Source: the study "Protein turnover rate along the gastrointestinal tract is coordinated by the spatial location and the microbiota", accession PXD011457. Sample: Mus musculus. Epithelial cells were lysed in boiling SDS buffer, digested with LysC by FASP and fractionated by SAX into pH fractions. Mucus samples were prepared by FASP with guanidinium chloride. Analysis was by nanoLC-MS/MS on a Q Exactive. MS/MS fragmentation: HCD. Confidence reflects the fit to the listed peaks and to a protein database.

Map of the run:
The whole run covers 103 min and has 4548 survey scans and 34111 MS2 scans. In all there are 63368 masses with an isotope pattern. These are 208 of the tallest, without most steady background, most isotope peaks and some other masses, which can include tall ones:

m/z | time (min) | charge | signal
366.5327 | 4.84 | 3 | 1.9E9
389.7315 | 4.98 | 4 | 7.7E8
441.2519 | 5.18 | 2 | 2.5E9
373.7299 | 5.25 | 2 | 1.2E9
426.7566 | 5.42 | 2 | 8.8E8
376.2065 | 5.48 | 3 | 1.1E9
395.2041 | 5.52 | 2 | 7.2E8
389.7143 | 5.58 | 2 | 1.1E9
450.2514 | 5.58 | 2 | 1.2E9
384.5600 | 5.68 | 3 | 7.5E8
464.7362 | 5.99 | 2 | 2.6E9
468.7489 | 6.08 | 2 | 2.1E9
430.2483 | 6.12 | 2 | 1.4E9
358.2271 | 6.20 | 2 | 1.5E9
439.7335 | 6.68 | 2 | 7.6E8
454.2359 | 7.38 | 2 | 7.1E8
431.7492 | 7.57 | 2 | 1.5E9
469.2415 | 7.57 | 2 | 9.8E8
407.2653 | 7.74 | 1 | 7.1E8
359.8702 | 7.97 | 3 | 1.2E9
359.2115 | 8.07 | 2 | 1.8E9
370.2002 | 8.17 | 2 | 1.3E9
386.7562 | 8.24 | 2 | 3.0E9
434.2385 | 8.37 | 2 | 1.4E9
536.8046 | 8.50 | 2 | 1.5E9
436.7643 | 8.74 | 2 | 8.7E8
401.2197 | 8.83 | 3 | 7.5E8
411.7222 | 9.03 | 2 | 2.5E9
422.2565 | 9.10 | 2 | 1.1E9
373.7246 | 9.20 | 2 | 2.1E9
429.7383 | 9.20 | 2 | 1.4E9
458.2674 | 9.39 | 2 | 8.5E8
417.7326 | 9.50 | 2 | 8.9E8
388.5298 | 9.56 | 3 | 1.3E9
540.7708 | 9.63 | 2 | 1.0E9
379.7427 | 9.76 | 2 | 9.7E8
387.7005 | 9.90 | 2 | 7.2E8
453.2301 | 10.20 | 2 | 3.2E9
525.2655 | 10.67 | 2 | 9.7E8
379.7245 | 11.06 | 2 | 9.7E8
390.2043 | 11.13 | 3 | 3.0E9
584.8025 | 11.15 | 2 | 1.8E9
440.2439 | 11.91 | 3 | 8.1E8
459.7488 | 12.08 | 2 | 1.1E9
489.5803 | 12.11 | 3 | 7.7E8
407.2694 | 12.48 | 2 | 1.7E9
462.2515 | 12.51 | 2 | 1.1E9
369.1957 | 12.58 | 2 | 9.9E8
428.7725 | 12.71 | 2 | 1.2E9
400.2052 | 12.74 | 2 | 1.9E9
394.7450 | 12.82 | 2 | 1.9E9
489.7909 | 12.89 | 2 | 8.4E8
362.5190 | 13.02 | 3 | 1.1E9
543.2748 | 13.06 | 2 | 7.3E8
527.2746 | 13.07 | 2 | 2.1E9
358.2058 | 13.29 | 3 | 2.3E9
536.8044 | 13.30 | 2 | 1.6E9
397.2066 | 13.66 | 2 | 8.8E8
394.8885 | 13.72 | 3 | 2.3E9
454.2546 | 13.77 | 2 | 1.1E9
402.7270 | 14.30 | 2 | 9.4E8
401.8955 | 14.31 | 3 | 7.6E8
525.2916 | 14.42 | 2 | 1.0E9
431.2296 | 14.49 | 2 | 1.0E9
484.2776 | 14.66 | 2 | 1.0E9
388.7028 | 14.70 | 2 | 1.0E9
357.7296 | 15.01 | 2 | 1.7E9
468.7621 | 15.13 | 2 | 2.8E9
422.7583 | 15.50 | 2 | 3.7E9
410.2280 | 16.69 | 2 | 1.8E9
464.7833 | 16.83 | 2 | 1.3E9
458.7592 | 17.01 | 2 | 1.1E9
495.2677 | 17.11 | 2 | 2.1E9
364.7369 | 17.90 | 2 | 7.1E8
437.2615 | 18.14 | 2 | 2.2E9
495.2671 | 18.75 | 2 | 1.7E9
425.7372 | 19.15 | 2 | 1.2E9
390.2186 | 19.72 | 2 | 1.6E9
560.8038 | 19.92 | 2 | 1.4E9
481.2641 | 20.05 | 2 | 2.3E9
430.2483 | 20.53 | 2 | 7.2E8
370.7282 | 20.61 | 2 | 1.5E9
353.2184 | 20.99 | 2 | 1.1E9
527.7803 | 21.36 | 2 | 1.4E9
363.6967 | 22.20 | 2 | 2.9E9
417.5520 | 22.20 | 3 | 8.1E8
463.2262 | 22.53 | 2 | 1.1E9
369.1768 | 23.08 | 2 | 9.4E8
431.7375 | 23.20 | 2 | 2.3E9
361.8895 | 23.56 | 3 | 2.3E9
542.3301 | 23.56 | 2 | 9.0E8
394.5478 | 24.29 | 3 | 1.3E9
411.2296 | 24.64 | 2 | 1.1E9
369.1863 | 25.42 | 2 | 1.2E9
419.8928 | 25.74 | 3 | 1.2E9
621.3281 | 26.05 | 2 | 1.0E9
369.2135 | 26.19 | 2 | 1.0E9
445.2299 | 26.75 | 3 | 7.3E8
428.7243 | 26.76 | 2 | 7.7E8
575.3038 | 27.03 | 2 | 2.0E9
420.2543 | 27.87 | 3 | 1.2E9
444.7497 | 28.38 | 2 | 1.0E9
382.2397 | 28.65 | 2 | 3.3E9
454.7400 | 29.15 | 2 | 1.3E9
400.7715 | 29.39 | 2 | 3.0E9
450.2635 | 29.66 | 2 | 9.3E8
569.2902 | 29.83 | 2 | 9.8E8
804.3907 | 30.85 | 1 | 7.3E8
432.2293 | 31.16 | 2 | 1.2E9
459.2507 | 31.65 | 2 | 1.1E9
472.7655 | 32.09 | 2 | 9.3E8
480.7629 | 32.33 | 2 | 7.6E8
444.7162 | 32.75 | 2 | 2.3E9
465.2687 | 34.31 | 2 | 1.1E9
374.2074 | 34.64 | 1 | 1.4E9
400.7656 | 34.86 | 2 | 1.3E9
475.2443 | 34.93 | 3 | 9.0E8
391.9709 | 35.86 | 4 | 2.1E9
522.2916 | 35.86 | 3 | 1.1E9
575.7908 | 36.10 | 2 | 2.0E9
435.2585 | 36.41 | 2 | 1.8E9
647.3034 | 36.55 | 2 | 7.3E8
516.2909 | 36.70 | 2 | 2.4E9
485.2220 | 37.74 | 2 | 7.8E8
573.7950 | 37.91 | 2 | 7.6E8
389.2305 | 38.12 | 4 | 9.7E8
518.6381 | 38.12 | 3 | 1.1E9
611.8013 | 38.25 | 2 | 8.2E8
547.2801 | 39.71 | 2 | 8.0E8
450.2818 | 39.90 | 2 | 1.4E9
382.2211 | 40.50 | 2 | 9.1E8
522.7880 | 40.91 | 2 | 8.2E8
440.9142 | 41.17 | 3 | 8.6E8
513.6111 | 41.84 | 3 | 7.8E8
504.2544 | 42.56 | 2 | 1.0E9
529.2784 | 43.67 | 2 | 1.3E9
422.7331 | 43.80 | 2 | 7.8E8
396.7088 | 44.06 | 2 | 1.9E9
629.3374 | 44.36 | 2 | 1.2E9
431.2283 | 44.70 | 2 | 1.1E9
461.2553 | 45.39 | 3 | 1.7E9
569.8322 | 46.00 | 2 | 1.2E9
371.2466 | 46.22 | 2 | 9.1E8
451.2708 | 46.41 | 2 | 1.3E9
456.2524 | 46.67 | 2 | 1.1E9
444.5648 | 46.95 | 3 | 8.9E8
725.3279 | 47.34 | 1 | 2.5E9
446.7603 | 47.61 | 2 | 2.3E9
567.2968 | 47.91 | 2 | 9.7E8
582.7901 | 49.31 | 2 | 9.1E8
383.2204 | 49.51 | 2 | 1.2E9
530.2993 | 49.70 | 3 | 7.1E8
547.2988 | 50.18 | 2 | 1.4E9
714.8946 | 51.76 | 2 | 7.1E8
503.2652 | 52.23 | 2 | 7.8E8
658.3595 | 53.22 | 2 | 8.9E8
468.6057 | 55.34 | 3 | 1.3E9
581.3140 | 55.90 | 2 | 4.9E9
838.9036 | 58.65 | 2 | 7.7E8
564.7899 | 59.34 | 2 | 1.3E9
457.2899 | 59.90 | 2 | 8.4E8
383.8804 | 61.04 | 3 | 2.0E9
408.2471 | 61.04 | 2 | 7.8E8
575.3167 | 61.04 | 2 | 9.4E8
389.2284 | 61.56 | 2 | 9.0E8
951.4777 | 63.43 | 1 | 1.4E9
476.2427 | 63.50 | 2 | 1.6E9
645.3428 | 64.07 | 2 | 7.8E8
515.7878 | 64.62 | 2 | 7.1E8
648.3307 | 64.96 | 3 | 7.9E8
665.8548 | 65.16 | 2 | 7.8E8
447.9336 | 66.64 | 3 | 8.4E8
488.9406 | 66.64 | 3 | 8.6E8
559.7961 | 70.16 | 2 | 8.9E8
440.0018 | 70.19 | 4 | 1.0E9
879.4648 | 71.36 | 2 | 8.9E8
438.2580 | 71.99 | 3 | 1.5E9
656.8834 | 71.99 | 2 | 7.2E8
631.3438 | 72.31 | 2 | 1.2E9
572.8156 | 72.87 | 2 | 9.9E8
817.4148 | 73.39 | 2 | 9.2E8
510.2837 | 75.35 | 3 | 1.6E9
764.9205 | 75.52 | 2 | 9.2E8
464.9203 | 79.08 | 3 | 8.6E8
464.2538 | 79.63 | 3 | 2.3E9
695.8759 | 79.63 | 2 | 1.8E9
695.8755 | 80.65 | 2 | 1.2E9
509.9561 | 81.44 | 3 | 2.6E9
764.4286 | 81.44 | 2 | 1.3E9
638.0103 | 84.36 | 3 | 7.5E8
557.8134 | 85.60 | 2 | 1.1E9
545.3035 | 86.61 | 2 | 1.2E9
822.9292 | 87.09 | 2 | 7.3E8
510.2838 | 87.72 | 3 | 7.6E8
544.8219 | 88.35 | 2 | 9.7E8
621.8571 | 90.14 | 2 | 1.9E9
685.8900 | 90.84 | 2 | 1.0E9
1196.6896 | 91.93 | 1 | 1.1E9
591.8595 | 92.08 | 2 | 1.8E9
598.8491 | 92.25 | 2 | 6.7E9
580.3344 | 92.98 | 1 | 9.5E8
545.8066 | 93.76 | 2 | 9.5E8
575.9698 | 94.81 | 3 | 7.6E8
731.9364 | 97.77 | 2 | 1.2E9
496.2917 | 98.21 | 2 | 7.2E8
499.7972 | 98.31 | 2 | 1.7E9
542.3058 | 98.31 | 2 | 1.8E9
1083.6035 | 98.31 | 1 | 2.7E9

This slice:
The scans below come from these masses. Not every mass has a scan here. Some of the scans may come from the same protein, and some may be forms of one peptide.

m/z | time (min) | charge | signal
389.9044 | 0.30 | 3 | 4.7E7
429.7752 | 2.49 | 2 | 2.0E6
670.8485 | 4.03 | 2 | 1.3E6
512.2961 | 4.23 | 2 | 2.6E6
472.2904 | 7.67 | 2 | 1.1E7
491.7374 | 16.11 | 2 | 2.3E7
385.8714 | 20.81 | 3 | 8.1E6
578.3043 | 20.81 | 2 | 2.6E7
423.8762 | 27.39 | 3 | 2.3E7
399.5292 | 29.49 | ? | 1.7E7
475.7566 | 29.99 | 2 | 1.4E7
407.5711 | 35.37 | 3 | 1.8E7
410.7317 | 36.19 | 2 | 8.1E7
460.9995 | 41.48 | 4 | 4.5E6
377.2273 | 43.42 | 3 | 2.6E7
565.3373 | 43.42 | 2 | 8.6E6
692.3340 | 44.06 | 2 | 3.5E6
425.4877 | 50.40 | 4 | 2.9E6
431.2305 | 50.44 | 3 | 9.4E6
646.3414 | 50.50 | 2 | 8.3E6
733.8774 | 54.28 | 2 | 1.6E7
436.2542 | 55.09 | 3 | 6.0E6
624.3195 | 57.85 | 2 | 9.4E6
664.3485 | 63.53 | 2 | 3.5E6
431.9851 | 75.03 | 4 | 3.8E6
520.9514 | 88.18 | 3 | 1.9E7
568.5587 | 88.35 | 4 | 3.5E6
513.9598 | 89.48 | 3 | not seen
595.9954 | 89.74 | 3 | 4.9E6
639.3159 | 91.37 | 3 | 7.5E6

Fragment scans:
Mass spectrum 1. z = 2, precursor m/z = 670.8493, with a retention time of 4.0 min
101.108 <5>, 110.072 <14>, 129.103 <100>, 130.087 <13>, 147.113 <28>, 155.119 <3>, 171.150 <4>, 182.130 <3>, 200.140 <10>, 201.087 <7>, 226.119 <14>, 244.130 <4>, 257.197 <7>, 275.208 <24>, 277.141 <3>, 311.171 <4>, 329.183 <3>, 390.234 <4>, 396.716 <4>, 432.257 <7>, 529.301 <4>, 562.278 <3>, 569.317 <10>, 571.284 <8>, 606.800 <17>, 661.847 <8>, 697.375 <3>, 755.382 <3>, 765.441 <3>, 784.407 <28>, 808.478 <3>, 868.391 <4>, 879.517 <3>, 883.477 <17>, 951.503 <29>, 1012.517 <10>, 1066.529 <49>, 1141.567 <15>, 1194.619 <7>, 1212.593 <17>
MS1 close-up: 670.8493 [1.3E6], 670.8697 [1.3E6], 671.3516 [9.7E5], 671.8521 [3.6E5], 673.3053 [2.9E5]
Top hit: KAEEVSQHREK
Confidence in the match: very strong
From: Transport and Golgi organization protein 1 homolog (Mia3, Q8BI84)
Annotation: {"a1": 101.108, "H immonium": 110.072, "y1-H2O": 129.103, "y1-NH3": 130.087, "y1": 147.113, "b2-H2O": 182.130, "b2": 200.140, "AE internal": 201.087, "b3-H2O": 311.171, "b3": 329.183, "y3": 432.257, "y9-H2O 2+": 562.278, "y4": 569.317, "y9 2+": 571.284, "y10 2+": 606.800, "p-H2O 2+": 661.847, "y5": 697.375, "y6": 784.407, "y7": 883.477, "y8": 1012.517, "y9": 1141.567, "y10": 1212.593}
Probably co-isolated: VVHRTATADDKK, 2+, precursor 670.87. Ions: y2 275.208, y3 390.234, b7 765.441, b9 951.503, b10 1066.529, b11 1194.619

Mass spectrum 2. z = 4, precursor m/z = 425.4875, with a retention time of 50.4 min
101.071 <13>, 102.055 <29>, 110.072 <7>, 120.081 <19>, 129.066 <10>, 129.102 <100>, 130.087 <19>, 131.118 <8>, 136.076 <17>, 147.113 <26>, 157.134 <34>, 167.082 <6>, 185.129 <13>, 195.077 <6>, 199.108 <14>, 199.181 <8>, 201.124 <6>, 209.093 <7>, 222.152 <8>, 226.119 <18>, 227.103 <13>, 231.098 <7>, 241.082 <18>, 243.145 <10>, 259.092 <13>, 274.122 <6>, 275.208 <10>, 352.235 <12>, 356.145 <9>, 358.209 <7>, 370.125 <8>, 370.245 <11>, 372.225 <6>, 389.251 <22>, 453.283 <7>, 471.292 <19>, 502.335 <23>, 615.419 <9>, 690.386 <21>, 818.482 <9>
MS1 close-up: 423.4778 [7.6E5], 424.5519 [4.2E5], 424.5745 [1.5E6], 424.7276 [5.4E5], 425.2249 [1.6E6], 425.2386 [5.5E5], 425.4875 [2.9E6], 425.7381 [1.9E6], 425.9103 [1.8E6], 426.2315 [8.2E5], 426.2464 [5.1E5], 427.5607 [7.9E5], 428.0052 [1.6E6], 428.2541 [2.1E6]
Top hit: GAKLTPEEEEILNKK
Confidence in the match: very strong
From: Small ribosomal subunit protein eS8 (Rps8, P62242)
Annotation: {"a2": 101.071, "E immonium": 102.055, "b3-H2O 2+": 120.081, "b2": 129.066, "y1-H2O": 129.102, "y1-NH3": 130.087, "y1": 147.113, "y2": 275.208, "b4-H2O": 352.235, "PEE internal": 356.145, "b4": 370.245, "y3-NH3": 372.225, "y3": 389.251, "b5-H2O": 453.283, "b5": 471.292, "y4": 502.335, "y5": 615.419}

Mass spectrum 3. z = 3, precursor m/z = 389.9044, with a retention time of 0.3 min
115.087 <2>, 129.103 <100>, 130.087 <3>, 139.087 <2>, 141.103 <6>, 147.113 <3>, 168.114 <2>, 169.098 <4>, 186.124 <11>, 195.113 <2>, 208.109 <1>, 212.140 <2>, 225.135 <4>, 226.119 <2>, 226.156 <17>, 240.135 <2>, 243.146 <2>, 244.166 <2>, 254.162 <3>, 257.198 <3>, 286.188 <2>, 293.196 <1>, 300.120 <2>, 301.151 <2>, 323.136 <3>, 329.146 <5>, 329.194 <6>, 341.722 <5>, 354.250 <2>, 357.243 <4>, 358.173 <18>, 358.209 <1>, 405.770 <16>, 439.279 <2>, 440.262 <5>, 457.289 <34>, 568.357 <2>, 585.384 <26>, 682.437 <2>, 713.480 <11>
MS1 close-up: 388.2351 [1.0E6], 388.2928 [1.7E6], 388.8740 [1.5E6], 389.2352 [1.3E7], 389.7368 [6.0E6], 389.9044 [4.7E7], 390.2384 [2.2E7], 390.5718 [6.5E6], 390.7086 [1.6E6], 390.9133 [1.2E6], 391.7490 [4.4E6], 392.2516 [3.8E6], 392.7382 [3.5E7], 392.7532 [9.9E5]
Top hit: GKGDPKKPRGK
Confidence in the match: moderate
From: High mobility group protein B1 (Hmgb1, P63158), if the peptide is right
Annotation: {"y1-H2O": 129.103, "y1-NH3": 130.087, "y1": 147.113, "b2-H2O": 168.114, "b2-NH3": 169.098, "b2": 186.124, "b3-H2O": 225.135, "b3-NH3": 226.119, "PK internal": 226.156, "b3": 243.146, "PR internal": 254.162, "KK internal": 257.198, "y5 2+": 293.196, "KGD internal": 301.151, "PKK internal": 354.250, "y6 2+": 357.243, "b4": 358.173, "y7 2+": 405.770, "y4-H2O": 439.279, "y4-NH3": 440.262, "y4": 457.289, "y5-NH3": 568.357, "y5": 585.384, "y6": 713.480}

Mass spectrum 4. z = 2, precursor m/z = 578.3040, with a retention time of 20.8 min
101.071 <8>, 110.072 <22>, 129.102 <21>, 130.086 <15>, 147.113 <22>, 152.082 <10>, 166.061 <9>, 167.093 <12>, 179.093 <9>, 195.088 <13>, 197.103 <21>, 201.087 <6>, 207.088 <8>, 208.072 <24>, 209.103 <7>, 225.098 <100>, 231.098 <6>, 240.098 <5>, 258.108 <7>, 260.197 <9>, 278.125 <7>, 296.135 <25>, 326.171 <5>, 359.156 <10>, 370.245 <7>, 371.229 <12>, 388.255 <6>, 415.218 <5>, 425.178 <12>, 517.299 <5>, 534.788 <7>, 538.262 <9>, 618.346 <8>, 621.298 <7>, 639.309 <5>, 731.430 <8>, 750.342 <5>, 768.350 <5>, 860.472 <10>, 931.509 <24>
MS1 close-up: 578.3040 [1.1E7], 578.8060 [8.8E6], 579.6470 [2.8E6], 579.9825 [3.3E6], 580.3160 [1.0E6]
Top hit: SHAELTEQIK
Confidence in the match: very strong
From: a variant or close relative of Transport and Golgi organization protein 1 homolog (Mia3, Q8BI84)
Annotation: {"Q immonium": 101.071, "H immonium": 110.072, "y1-H2O": 129.102, "y1-NH3": 130.086, "y1": 147.113, "a2": 197.103, "AE internal": 201.087, "b2-H2O": 207.088, "HA internal": 209.103, "b2": 225.098, "TE internal": 231.098, "EQ-H2O internal": 240.098, "EQ internal": 258.108, "y2": 260.197, "b3-H2O": 278.125, "b3": 296.135, "TEQ internal": 359.156, "y3-H2O": 370.245, "y3-NH3": 371.229, "y3": 388.255, "AELT internal": 415.218, "b4": 425.178, "y4": 517.299, "y9 2+": 534.788, "b5": 538.262, "y5": 618.346, "b6-H2O": 621.298, "b6": 639.309, "y6": 731.430, "b7-H2O": 750.342, "b7": 768.350, "y7": 860.472, "y8": 931.509}

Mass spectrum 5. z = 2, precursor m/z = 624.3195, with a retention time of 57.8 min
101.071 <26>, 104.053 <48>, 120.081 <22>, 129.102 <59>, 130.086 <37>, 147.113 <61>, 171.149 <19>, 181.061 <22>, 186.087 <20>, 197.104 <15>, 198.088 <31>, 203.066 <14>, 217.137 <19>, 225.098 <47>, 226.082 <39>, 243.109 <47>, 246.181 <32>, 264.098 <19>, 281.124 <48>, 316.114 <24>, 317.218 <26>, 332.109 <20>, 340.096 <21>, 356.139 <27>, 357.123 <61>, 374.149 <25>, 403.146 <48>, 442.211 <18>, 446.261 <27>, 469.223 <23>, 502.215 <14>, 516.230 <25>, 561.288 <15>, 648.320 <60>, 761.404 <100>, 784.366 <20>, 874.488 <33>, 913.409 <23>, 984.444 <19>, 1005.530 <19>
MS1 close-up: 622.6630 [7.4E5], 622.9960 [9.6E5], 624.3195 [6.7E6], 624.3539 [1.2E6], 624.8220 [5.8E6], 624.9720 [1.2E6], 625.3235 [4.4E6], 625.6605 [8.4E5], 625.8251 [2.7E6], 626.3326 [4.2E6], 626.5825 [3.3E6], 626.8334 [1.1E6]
Top hit: QNMILSDEAVK
Confidence in the match: very strong
From: Transport and Golgi organization protein 1 homolog (Mia3, Q8BI84)
Annotation: {"a1": 101.071, "M immonium": 104.053, "y1-H2O": 129.102, "y1-NH3": 130.086, "y1": 147.113, "SD internal": 203.066, "b2-H2O": 225.098, "b2-NH3": 226.082, "b2": 243.109, "y2": 246.181, "DEA internal": 316.114, "y3": 317.218, "SDE internal": 332.109, "b3-H2O": 356.139, "b3-NH3": 357.123, "b3": 374.149, "SDEA internal": 403.146, "y4": 446.261, "b4-H2O": 469.223, "y5": 561.288, "y6": 648.320, "y7": 761.404, "b7-H2O": 784.366, "y8": 874.488, "b8-H2O": 913.409, "b9-H2O": 984.444, "y9": 1005.530}

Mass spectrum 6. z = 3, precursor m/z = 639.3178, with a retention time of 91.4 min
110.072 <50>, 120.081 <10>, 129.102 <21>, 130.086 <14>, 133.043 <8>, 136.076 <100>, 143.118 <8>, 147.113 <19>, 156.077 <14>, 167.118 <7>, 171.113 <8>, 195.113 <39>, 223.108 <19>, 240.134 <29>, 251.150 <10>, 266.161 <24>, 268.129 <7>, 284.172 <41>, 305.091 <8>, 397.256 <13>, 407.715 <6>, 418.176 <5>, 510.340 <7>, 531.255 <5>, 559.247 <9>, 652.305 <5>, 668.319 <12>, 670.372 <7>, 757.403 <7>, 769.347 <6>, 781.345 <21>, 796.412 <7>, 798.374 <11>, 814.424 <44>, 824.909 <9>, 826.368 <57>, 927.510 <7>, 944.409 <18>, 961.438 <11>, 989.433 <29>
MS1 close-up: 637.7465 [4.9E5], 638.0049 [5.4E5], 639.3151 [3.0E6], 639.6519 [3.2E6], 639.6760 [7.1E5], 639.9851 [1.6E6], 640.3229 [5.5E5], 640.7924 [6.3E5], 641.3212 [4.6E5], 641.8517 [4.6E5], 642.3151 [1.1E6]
Top hit: LC[Carbamidomethyl]VEGAALIYEYC[Carbamidomethyl]NLK
Confidence in the match: strong
From: L-2-hydroxyglutarate dehydrogenase, mitochondrial (L2hgdh, Q91YP0)
Annotation: {"y1-H2O": 129.102, "y1-NH3": 130.086, "C(cam) immonium": 133.043, "Y immonium": 136.076, "y1": 147.113, "a5": 531.255, "b5": 559.247, "b8-H2O": 796.412, "b8": 814.424, "y6": 826.368, "b9": 927.510, "y7": 989.433}

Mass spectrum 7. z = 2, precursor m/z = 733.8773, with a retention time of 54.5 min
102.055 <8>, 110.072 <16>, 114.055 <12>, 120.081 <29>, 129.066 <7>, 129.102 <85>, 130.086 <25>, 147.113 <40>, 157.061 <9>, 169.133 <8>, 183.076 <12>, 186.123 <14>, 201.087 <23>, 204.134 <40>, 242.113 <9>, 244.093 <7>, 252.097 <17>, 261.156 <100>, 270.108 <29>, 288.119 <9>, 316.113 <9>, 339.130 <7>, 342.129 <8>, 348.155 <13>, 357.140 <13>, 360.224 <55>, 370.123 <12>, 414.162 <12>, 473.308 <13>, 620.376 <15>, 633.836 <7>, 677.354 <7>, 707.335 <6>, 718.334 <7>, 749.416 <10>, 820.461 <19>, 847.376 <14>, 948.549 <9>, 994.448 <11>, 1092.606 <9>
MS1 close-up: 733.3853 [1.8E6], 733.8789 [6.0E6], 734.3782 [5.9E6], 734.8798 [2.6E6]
Top hit: [Acetyl]-ASSSGSKAEFIVGGK
Confidence in the match: very strong
From: Casein kinase I isoform alpha (Csnk1a1, Q8BK63)
Annotation: {"E immonium": 102.055, "b1": 114.055, "F immonium": 120.081, "y1-H2O": 129.102, "y1-NH3": 130.086, "y1": 147.113, "b2-H2O": 183.076, "y2-H2O": 186.123, "b2": 201.087, "y2": 204.134, "y3": 261.156, "b3-H2O": 270.108, "b3": 288.119, "AEF internal": 348.155, "b4-H2O": 357.140, "y4": 360.224, "b5-H2O": 414.162, "y5": 473.308, "y6": 620.376, "y13 2+": 633.836, "y14 2+": 677.354, "b8": 718.334, "y7": 749.416, "y8": 820.461, "b9": 847.376, "y9": 948.549, "b10": 994.448, "y11": 1092.606}

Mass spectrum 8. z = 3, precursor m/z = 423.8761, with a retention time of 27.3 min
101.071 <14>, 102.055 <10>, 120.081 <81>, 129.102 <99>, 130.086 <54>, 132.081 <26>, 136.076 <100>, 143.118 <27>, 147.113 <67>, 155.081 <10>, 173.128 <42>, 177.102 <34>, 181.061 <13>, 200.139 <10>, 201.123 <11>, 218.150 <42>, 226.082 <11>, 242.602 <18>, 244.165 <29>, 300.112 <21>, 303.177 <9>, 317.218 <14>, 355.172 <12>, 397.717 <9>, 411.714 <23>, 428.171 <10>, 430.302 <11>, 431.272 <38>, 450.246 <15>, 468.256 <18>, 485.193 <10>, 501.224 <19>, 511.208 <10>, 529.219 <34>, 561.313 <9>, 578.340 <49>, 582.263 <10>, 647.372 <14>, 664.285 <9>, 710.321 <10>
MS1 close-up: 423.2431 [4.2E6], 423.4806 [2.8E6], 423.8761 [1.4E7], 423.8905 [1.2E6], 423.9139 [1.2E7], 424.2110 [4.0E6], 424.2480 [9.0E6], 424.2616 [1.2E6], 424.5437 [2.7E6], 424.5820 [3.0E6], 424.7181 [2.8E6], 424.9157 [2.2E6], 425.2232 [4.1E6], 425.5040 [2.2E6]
Top hit: C[Pyro-carbamidomethyl]RQTYFARGK
Confidence in the match: moderate
From: Carnitine O-palmitoyltransferase 1, liver isoform (Cpt1a, P97742), if the peptide is right
Annotation: {"Q immonium": 101.071, "F immonium": 120.081, "y1-H2O": 129.102, "y1-NH3": 130.086, "Y immonium": 136.076, "y1": 147.113, "b2": 300.112, "b3": 428.171, "y4": 431.272, "a4": 501.224, "b4-H2O": 511.208, "b4": 529.219, "y5-NH3": 561.313, "y5": 578.340}

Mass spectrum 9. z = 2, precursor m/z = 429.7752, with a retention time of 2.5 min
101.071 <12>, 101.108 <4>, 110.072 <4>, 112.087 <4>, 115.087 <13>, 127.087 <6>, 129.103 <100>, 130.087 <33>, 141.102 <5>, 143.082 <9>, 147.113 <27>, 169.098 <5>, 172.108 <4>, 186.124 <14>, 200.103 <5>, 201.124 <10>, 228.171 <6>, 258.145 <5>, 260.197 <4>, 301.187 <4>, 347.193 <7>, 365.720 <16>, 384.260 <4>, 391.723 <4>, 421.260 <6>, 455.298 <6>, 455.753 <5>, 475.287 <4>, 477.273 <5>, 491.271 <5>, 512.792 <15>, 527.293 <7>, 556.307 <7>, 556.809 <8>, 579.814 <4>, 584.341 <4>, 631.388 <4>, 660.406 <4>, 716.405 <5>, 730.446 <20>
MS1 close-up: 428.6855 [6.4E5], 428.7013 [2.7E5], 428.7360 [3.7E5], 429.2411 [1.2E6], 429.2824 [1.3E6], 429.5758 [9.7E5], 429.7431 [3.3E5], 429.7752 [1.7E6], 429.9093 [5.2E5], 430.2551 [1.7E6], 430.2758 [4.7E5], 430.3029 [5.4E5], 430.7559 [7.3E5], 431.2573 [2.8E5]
Top hit: KGVVKAEK
Confidence in the match: very strong
From: High mobility group protein B1 (Hmgb1, P63158)
Annotation: {"a1": 101.108, "y1-H2O": 129.103, "y1-NH3": 130.087, "y1": 147.113, "b2-NH3": 169.098, "b2": 186.124, "y2-H2O": 258.145, "y3": 347.193, "b4": 384.260, "p-NH3 2+": 421.260, "y4": 475.287, "y7": 730.446}

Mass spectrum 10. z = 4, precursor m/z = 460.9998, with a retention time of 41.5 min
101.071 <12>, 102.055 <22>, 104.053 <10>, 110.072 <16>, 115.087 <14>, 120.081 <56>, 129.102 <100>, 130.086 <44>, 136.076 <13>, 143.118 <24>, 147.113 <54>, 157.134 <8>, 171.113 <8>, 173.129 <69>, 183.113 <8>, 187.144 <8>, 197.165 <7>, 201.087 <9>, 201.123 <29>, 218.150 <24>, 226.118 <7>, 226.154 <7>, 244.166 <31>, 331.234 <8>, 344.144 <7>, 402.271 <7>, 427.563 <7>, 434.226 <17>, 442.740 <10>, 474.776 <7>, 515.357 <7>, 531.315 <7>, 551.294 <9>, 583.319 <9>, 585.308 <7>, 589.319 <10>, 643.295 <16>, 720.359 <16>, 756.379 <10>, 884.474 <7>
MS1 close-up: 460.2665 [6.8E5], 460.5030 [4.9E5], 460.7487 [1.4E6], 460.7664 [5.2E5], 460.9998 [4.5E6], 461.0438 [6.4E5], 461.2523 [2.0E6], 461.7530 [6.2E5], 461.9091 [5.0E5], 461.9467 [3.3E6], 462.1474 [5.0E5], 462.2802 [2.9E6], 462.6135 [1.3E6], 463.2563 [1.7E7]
Top hit: KLFSRHDPQAEEALAK with an M+1 precursor
Confidence in the match: strong
From: Cohesin subunit SA-1 (Stag1, Q9D3E6)
Annotation: {"Q immonium": 101.071, "E immonium": 102.055, "H immonium": 110.072, "F immonium": 120.081, "y1-H2O": 129.102, "y1-NH3": 130.086, "y1": 147.113, "y2-NH3": 201.123, "y2": 218.150, "y3": 331.234, "y4": 402.271, "b7-NH3 2+": 434.226, "b7 2+": 442.740, "y5": 531.315, "b7": 884.474}

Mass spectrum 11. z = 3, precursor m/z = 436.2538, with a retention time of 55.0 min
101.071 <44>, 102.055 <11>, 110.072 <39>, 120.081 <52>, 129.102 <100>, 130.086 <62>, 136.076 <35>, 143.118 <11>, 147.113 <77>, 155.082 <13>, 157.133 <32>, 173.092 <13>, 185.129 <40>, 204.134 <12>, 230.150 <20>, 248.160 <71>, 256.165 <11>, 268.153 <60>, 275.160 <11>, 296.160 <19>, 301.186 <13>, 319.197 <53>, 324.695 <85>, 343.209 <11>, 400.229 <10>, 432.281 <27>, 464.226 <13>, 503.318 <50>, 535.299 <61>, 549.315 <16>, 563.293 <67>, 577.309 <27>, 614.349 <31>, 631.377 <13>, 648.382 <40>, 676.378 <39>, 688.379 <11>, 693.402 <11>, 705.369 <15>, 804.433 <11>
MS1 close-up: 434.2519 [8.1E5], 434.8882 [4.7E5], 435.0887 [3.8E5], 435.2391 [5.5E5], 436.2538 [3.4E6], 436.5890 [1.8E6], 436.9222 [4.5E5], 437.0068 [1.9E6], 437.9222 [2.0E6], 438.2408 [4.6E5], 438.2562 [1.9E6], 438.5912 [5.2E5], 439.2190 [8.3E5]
Top hit: VSRGYLQALATK
Confidence in the match: very strong
From: Serine/threonine-protein kinase MRCK gamma (Cdc42bpg, Q80UW5)
Annotation: {"Q immonium": 101.071, "y1-H2O": 129.102, "y1-NH3": 130.086, "Y immonium": 136.076, "y1": 147.113, "AT-H2O internal": 155.082, "AL-CO internal": 157.133, "AT internal": 173.092, "AL internal": 185.129, "y2-H2O": 230.150, "y2": 248.160, "ALA internal": 256.165, "y3-H2O": 301.186, "y3": 319.197, "b3": 343.209, "b4": 400.229, "y4": 432.281, "SRGY internal": 464.226, "y5": 503.318, "a5": 535.299, "b5": 563.293, "y6-NH3": 614.349, "y6": 631.377, "a6": 648.382, "b6": 676.378, "b7": 804.433}

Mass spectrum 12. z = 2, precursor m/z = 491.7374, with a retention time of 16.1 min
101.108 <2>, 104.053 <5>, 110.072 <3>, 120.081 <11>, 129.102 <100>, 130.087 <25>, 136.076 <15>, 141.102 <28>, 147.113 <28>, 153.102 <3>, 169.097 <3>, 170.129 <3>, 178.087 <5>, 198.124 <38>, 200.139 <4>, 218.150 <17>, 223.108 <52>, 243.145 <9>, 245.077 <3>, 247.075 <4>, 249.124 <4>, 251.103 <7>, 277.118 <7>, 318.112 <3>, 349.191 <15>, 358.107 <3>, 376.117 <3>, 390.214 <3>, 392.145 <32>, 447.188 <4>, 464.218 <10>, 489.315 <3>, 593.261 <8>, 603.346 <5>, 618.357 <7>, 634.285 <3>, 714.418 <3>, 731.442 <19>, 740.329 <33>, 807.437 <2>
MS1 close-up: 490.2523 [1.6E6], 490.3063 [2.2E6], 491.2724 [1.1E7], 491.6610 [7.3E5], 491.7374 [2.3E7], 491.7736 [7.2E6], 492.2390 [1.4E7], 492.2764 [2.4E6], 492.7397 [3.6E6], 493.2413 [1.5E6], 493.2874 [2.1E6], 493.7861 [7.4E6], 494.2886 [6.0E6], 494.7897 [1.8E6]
Top hit: [Carbamidomethyl]-GKFEDMAK
Confidence in the match: moderate
From: High mobility group protein B1 (Hmgb1, P63158), if the peptide is right
Annotation: {"K immonium": 101.108, "M immonium": 104.053, "F immonium": 120.081, "y1-H2O": 129.102, "y1-NH3": 130.087, "y1": 147.113, "y2-H2O": 200.139, "y2": 218.150, "b2": 243.145, "DMA internal": 318.112, "y3": 349.191, "EDM-H2O internal": 358.107, "EDM internal": 376.117, "b3": 390.214, "FED internal": 392.145, "y4-NH3": 447.188, "y4": 464.218, "y5": 593.261, "b5": 634.285, "y6": 740.329}

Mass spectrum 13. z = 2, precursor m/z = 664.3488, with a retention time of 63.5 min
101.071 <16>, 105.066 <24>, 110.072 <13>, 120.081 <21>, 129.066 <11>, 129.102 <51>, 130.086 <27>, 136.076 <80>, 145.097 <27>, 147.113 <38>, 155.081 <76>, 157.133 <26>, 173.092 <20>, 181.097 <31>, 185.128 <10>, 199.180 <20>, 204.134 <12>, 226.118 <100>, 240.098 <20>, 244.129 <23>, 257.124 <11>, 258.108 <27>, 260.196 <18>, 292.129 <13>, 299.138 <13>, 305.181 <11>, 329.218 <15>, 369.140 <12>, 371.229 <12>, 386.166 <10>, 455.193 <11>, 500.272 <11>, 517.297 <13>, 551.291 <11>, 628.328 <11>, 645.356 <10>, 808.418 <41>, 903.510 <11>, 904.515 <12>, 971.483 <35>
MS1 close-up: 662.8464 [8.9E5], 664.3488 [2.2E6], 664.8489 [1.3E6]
Top hit: ATALYYQQELK
Confidence in the match: very strong
From: GRIP and coiled-coil domain-containing protein 1 (Gcc1, Q9D4H2)
Annotation: {"Q immonium": 101.071, "y1-H2O": 129.102, "y1-NH3": 130.086, "Y immonium": 136.076, "a2": 145.097, "y1": 147.113, "b2-H2O": 155.081, "AL-CO internal": 157.133, "b2": 173.092, "AL internal": 185.128, "b3-H2O": 226.118, "QE-H2O internal": 240.098, "b3": 244.129, "QQ internal": 257.124, "QE internal": 258.108, "y2": 260.196, "YQ internal": 292.129, "y3-H2O": 371.229, "QQE internal": 386.166, "YYQ internal": 455.193, "y4-NH3": 500.272, "y4": 517.297, "y5-NH3": 628.328, "y5": 645.356, "y6": 808.418, "y7": 971.483}

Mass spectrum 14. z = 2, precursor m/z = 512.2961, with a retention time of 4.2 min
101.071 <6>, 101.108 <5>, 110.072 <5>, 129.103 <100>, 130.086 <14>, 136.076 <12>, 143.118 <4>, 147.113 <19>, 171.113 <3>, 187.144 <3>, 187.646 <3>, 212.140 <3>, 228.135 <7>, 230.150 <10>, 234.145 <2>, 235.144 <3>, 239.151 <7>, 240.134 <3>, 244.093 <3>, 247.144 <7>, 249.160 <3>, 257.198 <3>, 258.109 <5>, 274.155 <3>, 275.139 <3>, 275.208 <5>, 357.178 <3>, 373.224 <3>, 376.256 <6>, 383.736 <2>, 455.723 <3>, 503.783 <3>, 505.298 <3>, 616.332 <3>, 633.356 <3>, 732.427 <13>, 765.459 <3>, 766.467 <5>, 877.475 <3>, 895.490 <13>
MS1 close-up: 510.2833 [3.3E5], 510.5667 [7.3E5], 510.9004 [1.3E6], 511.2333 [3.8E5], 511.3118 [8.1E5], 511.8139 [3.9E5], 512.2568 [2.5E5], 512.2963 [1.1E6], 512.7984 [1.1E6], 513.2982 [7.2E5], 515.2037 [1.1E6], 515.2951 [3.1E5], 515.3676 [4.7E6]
Top hit: KYVQETKK
Confidence in the match: very strong
From: Transport and Golgi organization protein 1 homolog (Mia3, Q8BI84)
Annotation: {"Q immonium": 101.071, "a1": 101.108, "y1-H2O": 129.103, "y1-NH3": 130.086, "Y immonium": 136.076, "y1": 147.113, "y2-H2O": 257.198, "b2-H2O": 274.155, "b2-NH3": 275.139, "y2": 275.208, "VQE internal": 357.178, "b3-H2O": 373.224, "y3": 376.256, "p-NH3 2+": 503.783, "y4": 505.298, "y5-NH3": 616.332, "y5": 633.356, "y6": 732.427, "b7": 877.475, "y7": 895.490}

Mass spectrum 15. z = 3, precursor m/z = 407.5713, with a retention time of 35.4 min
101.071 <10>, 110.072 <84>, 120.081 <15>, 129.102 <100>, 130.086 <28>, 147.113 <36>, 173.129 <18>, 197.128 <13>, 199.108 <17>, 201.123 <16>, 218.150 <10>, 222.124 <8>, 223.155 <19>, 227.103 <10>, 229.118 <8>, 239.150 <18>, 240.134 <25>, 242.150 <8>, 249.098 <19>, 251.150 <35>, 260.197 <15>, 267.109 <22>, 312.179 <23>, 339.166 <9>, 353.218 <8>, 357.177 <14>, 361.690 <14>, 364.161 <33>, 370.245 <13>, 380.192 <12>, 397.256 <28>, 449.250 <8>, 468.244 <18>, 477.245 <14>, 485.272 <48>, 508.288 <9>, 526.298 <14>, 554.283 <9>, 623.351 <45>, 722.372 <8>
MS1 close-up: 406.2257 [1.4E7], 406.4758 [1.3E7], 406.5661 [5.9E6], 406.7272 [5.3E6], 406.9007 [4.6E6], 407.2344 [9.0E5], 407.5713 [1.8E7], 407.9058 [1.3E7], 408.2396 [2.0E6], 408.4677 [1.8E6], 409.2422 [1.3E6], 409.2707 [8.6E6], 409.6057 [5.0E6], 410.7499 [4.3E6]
Top hit: KQLDLPEHLK
Confidence in the match: very strong
From: Riboflavin kinase (Rfk, Q8CFV9)
Annotation: {"Q immonium": 101.071, "H immonium": 110.072, "b2-H2O 2+": 120.081, "y1-H2O": 129.102, "y1-NH3": 130.086, "y1": 147.113, "PE-CO internal": 199.108, "LD-CO internal": 201.123, "HL-CO internal": 223.155, "PE internal": 227.103, "LD internal": 229.118, "b2-H2O": 239.150, "b2-NH3": 240.134, "QL internal": 242.150, "EH-H2O internal": 249.098, "HL internal": 251.150, "y2": 260.197, "EH internal": 267.109, "y5 2+": 312.179, "b3-NH3": 353.218, "QLD internal": 357.177, "PEH internal": 364.161, "b3": 370.245, "EHL internal": 380.192, "y3": 397.256, "b4-NH3": 468.244, "LPEH internal": 477.245, "b4": 485.272, "y4-H2O": 508.288, "y4": 526.298, "y5": 623.351}

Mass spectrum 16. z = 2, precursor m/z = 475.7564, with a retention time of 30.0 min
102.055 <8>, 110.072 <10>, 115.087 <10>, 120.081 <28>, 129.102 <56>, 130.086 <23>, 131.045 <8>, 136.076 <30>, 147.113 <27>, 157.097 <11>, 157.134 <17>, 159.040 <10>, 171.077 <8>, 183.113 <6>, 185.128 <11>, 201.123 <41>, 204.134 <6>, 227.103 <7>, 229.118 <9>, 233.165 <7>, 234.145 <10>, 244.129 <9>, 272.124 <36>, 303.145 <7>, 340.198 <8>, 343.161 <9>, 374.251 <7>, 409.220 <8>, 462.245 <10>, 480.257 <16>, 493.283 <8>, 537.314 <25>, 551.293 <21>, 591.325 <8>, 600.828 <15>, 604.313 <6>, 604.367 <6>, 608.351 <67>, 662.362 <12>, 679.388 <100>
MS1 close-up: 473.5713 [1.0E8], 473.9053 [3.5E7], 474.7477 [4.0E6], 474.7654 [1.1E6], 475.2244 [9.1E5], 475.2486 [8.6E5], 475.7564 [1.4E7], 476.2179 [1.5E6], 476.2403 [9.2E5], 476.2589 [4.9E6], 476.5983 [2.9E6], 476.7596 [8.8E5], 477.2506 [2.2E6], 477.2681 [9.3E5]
Top hit: [Carbamyl]-DIAAYRAK
Confidence in the match: strong
From: High mobility group protein B1 (Hmgb1, P63158) (or a close relative)
Annotation: {"y1-H2O": 129.102, "y1-NH3": 130.086, "a1": 131.045, "Y immonium": 136.076, "y1": 147.113, "IA-CO internal": 157.134, "b1": 159.040, "IA internal": 185.128, "y2-NH3": 201.123, "a2": 244.129, "b2": 272.124, "y6 2+": 340.198, "b3": 343.161, "y3": 374.251, "AAYR internal": 462.245, "y4": 537.314, "y5-NH3": 591.325, "y5": 608.351, "y6-NH3": 662.362, "y6": 679.388}

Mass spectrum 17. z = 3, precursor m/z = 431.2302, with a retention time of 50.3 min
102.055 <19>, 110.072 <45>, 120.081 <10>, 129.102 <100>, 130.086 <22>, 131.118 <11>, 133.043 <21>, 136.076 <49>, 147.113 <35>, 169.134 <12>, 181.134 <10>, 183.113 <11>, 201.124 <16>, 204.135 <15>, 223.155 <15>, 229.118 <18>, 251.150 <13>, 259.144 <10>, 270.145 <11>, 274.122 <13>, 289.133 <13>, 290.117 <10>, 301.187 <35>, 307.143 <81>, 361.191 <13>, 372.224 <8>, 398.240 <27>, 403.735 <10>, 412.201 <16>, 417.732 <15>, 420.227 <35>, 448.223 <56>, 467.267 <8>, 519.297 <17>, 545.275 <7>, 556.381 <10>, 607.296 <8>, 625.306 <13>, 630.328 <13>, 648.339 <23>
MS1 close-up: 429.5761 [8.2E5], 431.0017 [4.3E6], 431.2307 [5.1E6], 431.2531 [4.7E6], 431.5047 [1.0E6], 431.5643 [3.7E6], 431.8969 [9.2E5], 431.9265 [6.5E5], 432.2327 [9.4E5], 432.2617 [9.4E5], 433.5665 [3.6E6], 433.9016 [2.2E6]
Top hit: KMSTPVEVLC[Carbamidomethyl]K
Confidence in the match: very strong
From: Casein kinase I isoform alpha (Csnk1a1, Q8BK63)
Annotation: {"E immonium": 102.055, "y1-H2O": 129.102, "y1-NH3": 130.086, "C(cam) immonium": 133.043, "y1": 147.113, "y2-H2O": 289.133, "y2-NH3": 290.117, "y2": 307.143, "y3": 420.227, "b4": 448.223, "y4": 519.297, "b5": 545.275, "y5-H2O": 630.328, "y5": 648.339}

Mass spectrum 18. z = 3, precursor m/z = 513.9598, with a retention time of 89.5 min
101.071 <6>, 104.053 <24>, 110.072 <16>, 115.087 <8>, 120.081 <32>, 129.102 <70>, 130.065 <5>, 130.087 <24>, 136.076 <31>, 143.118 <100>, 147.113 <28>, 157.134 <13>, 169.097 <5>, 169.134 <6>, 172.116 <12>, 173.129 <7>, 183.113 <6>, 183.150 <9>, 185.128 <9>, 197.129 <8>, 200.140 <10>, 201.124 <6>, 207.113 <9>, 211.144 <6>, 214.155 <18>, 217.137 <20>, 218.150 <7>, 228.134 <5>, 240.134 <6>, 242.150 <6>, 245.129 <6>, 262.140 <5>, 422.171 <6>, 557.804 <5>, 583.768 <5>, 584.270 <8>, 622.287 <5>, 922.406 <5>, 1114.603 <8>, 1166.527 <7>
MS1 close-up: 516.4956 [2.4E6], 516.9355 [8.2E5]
Top hit: [Carbamidomethyl]-LAALTAADRVPWAK
Confidence in the match: very weak
From: Carnitine O-palmitoyltransferase 1, liver isoform (Cpt1a, P97742), if the peptide is right
Annotation: {"y1-H2O": 129.102, "y1-NH3": 130.087, "a1": 143.118, "y1": 147.113, "y2-H2O": 200.140, "y2-NH3": 201.124, "a2": 214.155, "y2": 218.150, "b2": 242.150, "y10 2+": 557.804, "y10": 1114.603}

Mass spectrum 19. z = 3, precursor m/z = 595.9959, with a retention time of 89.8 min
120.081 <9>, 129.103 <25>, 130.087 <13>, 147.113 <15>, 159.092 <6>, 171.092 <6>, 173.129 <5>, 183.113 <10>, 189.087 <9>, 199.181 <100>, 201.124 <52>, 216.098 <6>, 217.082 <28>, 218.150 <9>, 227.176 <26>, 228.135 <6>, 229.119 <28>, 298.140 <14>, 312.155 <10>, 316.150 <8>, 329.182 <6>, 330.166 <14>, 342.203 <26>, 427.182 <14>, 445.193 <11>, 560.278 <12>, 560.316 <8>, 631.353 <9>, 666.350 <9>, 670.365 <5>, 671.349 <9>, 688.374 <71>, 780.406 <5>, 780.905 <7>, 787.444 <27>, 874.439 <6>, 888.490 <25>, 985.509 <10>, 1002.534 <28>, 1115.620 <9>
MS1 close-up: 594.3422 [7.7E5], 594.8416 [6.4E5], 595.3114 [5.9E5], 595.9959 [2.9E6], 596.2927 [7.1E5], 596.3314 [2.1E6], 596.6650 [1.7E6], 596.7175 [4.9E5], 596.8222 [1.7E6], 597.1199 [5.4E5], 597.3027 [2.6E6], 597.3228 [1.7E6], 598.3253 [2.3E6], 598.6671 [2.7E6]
Top hit: LLDISELNTVGAGREAK
Confidence in the match: very strong
From: Negative elongation factor A (Nelfa, Q8BG30)
Annotation: {"y1-H2O": 129.103, "y1-NH3": 130.087, "y1": 147.113, "SE-CO internal": 189.087, "a2": 199.181, "y2-NH3": 201.124, "NT internal": 216.098, "SE internal": 217.082, "y2": 218.150, "b2": 227.176, "LN internal": 228.135, "LD internal": 229.119, "DIS-H2O internal": 298.140, "DIS internal": 316.150, "y3-H2O": 329.182, "y3-NH3": 330.166, "b3": 342.203, "DISE internal": 445.193, "y5": 560.316, "y6": 631.353, "y13 2+": 666.350, "y7-H2O": 670.365, "y7": 688.374, "y15 2+": 780.406, "y15 2+ M+1": 780.905, "y8": 787.444, "y9": 888.490, "y10-NH3": 985.509, "y10": 1002.534, "y11": 1115.620}

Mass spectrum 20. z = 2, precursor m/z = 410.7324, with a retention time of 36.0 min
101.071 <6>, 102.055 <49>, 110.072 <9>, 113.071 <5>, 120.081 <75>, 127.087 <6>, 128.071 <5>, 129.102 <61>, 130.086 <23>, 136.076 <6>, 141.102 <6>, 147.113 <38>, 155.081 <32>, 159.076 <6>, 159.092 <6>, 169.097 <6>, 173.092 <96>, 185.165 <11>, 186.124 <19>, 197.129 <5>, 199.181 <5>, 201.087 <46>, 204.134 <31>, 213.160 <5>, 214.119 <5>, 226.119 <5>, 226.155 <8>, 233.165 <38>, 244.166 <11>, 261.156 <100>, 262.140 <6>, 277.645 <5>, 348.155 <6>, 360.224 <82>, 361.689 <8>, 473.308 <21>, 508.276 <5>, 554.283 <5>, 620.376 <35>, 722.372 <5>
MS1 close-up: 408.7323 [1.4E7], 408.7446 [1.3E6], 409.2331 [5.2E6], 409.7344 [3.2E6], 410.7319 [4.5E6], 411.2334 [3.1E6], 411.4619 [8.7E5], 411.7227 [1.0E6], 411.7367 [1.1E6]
Relative to scan 7, this peptide measures about 646.29 Da lighter. Recurring here: that scan's y1, y2, y3, y4, y5 and y6. Shifted by that mass: scan 7's b9 to 201.087 (b2 here), b10 to 348.155 (b3 here).
Top hit: AEFIVGGK
Confidence in the match: very strong
From: Casein kinase I isoform alpha (Csnk1a1, Q8BK63)
Annotation: {"E immonium": 102.055, "F immonium": 120.081, "y1-H2O": 129.102, "y1-NH3": 130.086, "y1": 147.113, "a2": 173.092, "IV-CO internal": 185.165, "y2-H2O": 186.124, "b2": 201.087, "y2": 204.134, "IV internal": 213.160, "VGG internal": 214.119, "y3": 261.156, "b3": 348.155, "y4": 360.224, "y5": 473.308, "y6": 620.376}

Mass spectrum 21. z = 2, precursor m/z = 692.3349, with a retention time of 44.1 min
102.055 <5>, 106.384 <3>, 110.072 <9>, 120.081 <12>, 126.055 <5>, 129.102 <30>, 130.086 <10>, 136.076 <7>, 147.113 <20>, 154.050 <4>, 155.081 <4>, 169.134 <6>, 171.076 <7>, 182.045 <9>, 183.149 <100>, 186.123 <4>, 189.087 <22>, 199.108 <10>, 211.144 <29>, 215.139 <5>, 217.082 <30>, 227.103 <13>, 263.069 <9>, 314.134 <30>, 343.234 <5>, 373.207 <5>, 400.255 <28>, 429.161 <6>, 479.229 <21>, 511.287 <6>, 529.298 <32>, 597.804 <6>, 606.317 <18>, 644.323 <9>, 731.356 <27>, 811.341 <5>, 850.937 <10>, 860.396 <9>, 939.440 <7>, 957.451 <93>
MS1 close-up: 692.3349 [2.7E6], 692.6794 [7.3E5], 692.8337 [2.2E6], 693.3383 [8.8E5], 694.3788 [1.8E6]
Top hit: none found

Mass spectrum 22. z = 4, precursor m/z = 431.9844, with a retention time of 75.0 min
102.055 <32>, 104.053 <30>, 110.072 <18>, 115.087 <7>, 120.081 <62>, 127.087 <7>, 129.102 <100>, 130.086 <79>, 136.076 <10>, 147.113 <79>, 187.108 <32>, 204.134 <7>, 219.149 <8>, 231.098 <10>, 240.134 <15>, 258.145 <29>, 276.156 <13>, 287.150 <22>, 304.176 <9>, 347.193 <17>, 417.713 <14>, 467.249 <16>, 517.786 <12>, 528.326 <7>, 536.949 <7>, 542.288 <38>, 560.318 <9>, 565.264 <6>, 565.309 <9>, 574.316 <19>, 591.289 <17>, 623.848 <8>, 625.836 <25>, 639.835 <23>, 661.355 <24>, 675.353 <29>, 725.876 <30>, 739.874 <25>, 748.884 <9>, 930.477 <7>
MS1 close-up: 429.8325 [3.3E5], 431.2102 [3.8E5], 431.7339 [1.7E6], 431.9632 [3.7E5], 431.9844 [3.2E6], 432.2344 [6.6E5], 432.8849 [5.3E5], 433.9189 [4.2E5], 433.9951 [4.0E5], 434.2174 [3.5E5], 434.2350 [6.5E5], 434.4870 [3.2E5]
Top hit: VFRASESRILSMAEK with an M+1 precursor
Confidence in the match: very strong
From: Transport and Golgi organization protein 1 homolog (Mia3, Q8BI84)
Annotation: {"E immonium": 102.055, "M immonium": 104.053, "F immonium": 120.081, "y1-H2O": 129.102, "y1-NH3": 130.086, "y1": 147.113, "a2": 219.149, "y2-H2O": 258.145, "y2": 276.156, "FR internal": 304.176, "y3": 347.193, "b8 2+": 467.249, "y9 2+": 517.786, "y14 3+": 542.288, "y5": 565.264, "b11 2+": 623.848}

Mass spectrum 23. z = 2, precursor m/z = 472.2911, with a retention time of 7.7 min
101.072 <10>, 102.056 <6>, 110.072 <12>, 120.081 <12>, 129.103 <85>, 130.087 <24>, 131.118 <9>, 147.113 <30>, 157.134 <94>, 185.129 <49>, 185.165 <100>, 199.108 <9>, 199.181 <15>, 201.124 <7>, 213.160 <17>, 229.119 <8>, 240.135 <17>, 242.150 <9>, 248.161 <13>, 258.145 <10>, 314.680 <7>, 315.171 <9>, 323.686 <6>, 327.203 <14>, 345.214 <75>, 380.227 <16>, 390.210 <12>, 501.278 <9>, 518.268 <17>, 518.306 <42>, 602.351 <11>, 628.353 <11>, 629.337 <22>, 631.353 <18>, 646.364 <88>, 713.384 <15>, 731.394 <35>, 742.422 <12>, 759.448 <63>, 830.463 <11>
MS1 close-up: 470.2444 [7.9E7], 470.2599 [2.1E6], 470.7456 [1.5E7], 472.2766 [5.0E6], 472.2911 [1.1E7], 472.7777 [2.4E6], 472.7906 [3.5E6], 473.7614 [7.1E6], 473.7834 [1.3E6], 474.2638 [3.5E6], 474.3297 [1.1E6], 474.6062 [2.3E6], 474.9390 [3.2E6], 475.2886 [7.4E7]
Top hit: ALIQSRQK
Confidence in the match: strong
From: DnaJ homolog subfamily C member 9 (Dnajc9, Q91WN1)
Annotation: {"Q immonium": 101.072, "y1-H2O": 129.103, "y1-NH3": 130.087, "y1": 147.113, "a2": 157.134, "b2": 185.129, "IQ internal": 242.150, "y2-NH3": 258.145, "y5-H2O 2+": 314.680, "y5-NH3 2+": 315.171, "y5 2+": 323.686, "y6 2+": 380.227, "y4-NH3": 501.278, "y4": 518.306, "y5-H2O": 628.353, "y5-NH3": 629.337, "y5": 646.364, "y6-NH3": 742.422, "y6": 759.448}

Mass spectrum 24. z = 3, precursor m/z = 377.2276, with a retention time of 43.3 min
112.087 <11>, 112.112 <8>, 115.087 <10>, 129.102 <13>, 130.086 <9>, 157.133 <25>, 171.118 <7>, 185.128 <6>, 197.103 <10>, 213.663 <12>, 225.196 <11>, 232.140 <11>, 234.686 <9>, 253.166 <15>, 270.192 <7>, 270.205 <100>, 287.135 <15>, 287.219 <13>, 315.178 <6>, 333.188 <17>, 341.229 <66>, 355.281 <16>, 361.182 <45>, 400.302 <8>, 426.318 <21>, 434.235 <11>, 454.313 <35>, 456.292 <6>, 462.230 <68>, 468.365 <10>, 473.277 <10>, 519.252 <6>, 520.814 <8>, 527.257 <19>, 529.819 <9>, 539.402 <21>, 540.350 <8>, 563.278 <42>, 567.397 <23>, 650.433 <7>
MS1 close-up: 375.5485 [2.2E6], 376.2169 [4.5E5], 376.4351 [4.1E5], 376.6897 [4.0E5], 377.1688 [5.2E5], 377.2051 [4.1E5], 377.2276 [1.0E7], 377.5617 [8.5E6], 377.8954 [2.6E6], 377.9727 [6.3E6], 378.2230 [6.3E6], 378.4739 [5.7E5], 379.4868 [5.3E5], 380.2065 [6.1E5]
Top hit: ALRLLTTGRE
Confidence in the match: very strong
From: Vacuolar protein sorting-associated protein VTA1 homolog (Vta1, Q9CR26)
Annotation: {"R-NH3 immonium": 112.087, "a2": 157.133, "b3 2+": 171.118, "b2": 185.128, "LR internal": 270.192, "y2-NH3": 287.135, "TGR internal": 315.178, "b3": 341.229, "y3": 361.182, "a4": 426.318, "b4": 454.313, "y4": 462.230, "y8 2+": 473.277, "y9-H2O 2+": 520.814, "y9 2+": 529.819, "a5": 539.402, "y5": 563.278, "b5": 567.397, "b6-H2O": 650.433}

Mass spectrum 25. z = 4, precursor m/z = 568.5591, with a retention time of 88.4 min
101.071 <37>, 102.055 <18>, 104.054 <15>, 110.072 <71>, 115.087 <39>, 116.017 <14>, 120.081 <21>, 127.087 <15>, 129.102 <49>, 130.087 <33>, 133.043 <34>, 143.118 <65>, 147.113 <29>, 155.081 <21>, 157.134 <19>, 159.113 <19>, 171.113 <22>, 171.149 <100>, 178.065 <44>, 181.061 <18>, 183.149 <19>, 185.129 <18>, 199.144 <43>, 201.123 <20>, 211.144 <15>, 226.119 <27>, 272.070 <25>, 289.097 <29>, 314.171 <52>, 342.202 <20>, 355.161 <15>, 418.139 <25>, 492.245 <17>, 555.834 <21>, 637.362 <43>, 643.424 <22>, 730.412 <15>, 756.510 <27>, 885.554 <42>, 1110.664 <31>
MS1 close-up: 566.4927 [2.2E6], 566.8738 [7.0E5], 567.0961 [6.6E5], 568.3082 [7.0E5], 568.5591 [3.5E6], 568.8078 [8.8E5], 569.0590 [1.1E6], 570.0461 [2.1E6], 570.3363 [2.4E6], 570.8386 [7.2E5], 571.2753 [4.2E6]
Top hit: C[Carbamidomethyl]QEPLHGPLQPQELVRLQK with an M+1 precursor
Confidence in the match: strong
From: Serine/threonine-protein kinase MRCK gamma (Cdc42bpg, Q80UW5)
Annotation: {"Q immonium": 101.071, "E immonium": 102.055, "H immonium": 110.072, "y1-H2O": 129.102, "y1-NH3": 130.087, "a1": 133.043, "y1": 147.113, "b2-NH3": 272.070, "b2": 289.097, "ELV internal": 342.202, "QEP internal": 355.161, "b3": 418.139, "y9 2+": 555.834, "y5": 643.424, "y6": 756.510, "y7": 885.554, "y9": 1110.664}

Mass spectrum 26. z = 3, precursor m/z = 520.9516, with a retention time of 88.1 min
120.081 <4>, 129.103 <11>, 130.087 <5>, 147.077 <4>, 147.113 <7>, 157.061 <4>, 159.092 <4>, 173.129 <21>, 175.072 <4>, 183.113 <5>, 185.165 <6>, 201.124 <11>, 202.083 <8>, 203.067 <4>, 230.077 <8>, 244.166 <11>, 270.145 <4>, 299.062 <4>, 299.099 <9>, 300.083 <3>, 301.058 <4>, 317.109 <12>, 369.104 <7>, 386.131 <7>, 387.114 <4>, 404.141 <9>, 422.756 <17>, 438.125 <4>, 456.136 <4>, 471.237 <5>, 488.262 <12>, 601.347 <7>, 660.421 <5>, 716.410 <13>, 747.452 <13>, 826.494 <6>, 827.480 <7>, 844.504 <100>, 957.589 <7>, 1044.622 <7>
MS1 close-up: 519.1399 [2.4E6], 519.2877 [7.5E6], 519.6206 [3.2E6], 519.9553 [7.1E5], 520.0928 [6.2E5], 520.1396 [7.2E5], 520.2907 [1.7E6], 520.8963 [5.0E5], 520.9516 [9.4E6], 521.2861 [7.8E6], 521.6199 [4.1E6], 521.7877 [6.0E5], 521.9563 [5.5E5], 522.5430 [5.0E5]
Top hit: ISSNDSLPSFRLPK
Confidence in the match: very strong
From: Rho GTPase-activating protein 18 (Arhgap18, Q8K0Q5)
Annotation: {"F immonium": 120.081, "y1-H2O": 129.103, "y1-NH3": 130.087, "SS-CO internal": 147.077, "y1": 147.113, "SS-H2O internal": 157.061, "a2": 173.129, "SS internal": 175.072, "b2-H2O": 183.113, "b2": 201.124, "SN internal": 202.083, "DS internal": 203.067, "ND internal": 230.077, "y2": 244.166, "b3-H2O": 270.145, "SND-H2O internal": 299.099, "SND internal": 317.109, "SSND internal": 404.141, "y7 2+": 422.756, "PSFR internal": 488.262, "PSFRL internal": 601.347, "y5": 660.421, "y6": 747.452, "y7-H2O": 826.494, "y7-NH3": 827.480, "y7": 844.504, "y8": 957.589, "y9": 1044.622}

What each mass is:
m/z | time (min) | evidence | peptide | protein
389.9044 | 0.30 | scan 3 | GKGDPKKPRGK (uncertain) | Hmgb1, if the peptide is right
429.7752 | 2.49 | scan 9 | KGVVKAEK | Hmgb1
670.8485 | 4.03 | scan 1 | KAEEVSQHREK | Mia3
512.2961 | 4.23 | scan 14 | KYVQETKK | Mia3
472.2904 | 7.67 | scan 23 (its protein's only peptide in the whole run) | ALIQSRQK | Dnajc9 (rests on one peptide)
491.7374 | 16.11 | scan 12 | [Carbamidomethyl]-GKFEDMAK (uncertain) | Hmgb1, if the peptide is right
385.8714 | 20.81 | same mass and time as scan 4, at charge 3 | SHAELTEQIK | a variant or close relative of Mia3
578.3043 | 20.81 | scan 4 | SHAELTEQIK | a variant or close relative of Mia3
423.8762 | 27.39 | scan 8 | C[Pyro-carbamidomethyl]RQTYFARGK (uncertain) | Cpt1a, if the peptide is right
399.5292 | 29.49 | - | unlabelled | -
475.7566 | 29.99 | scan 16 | [Carbamyl]-DIAAYRAK | Hmgb1 (or a close relative)
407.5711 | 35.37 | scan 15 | KQLDLPEHLK | Rfk
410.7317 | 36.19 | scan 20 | AEFIVGGK | Csnk1a1
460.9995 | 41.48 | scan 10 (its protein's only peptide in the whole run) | KLFSRHDPQAEEALAK with an M+1 precursor | Stag1 (rests on one peptide)
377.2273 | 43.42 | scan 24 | ALRLLTTGRE | Vta1
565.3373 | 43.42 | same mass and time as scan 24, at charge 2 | ALRLLTTGRE | Vta1
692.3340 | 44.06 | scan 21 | unlabelled | -
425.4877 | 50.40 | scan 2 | GAKLTPEEEEILNKK | Rps8
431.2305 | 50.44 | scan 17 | KMSTPVEVLC[Carbamidomethyl]K | Csnk1a1
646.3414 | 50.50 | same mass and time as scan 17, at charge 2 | KMSTPVEVLC[Carbamidomethyl]K | Csnk1a1
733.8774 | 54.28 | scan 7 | [Acetyl]-ASSSGSKAEFIVGGK | Csnk1a1
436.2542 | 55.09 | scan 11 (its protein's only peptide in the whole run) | VSRGYLQALATK | Cdc42bpg (rests on one peptide)
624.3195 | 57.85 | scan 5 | QNMILSDEAVK | Mia3
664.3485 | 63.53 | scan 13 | ATALYYQQELK | Gcc1
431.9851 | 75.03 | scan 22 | VFRASESRILSMAEK with an M+1 precursor | Mia3
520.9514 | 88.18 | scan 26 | ISSNDSLPSFRLPK | Arhgap18
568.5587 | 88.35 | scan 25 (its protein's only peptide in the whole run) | C[Carbamidomethyl]QEPLHGPLQPQELVRLQK with an M+1 precursor | Cdc42bpg (rests on one peptide)
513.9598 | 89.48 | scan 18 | [Carbamidomethyl]-LAALTAADRVPWAK (only a guess) | Cpt1a, if the peptide is right
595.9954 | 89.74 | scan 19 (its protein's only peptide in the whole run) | LLDISELNTVGAGREAK | Nelfa (rests on one peptide)
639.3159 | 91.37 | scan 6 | LC[Carbamidomethyl]VEGAALIYEYC[Carbamidomethyl]NLK | L2hgdh

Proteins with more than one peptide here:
- Scans 1, 4, 5, 14 and 22: 5 peptides of Transport and Golgi organization protein 1 homolog (Mia3, Q8BI84) or of its close relatives.
- Scans 7, 17 and 20: 3 peptides of Casein kinase I isoform alpha (Csnk1a1, Q8BK63). These scans cover residues 2-16 and 240-250 of its 337 residues.
- Scans 9 and 16: 2 peptides of High mobility group protein B1 (Hmgb1, P63158). These scans cover residues 158-165 and 173-180 of its 215 residues. 1 of the peptides could also come from a close relative. Scans 3 and 12 may belong here too.
- Scans 11 and 25: 2 peptides of Serine/threonine-protein kinase MRCK gamma (Cdc42bpg, Q80UW5). These scans cover residues 433-451 and 692-703 of its 1551 residues.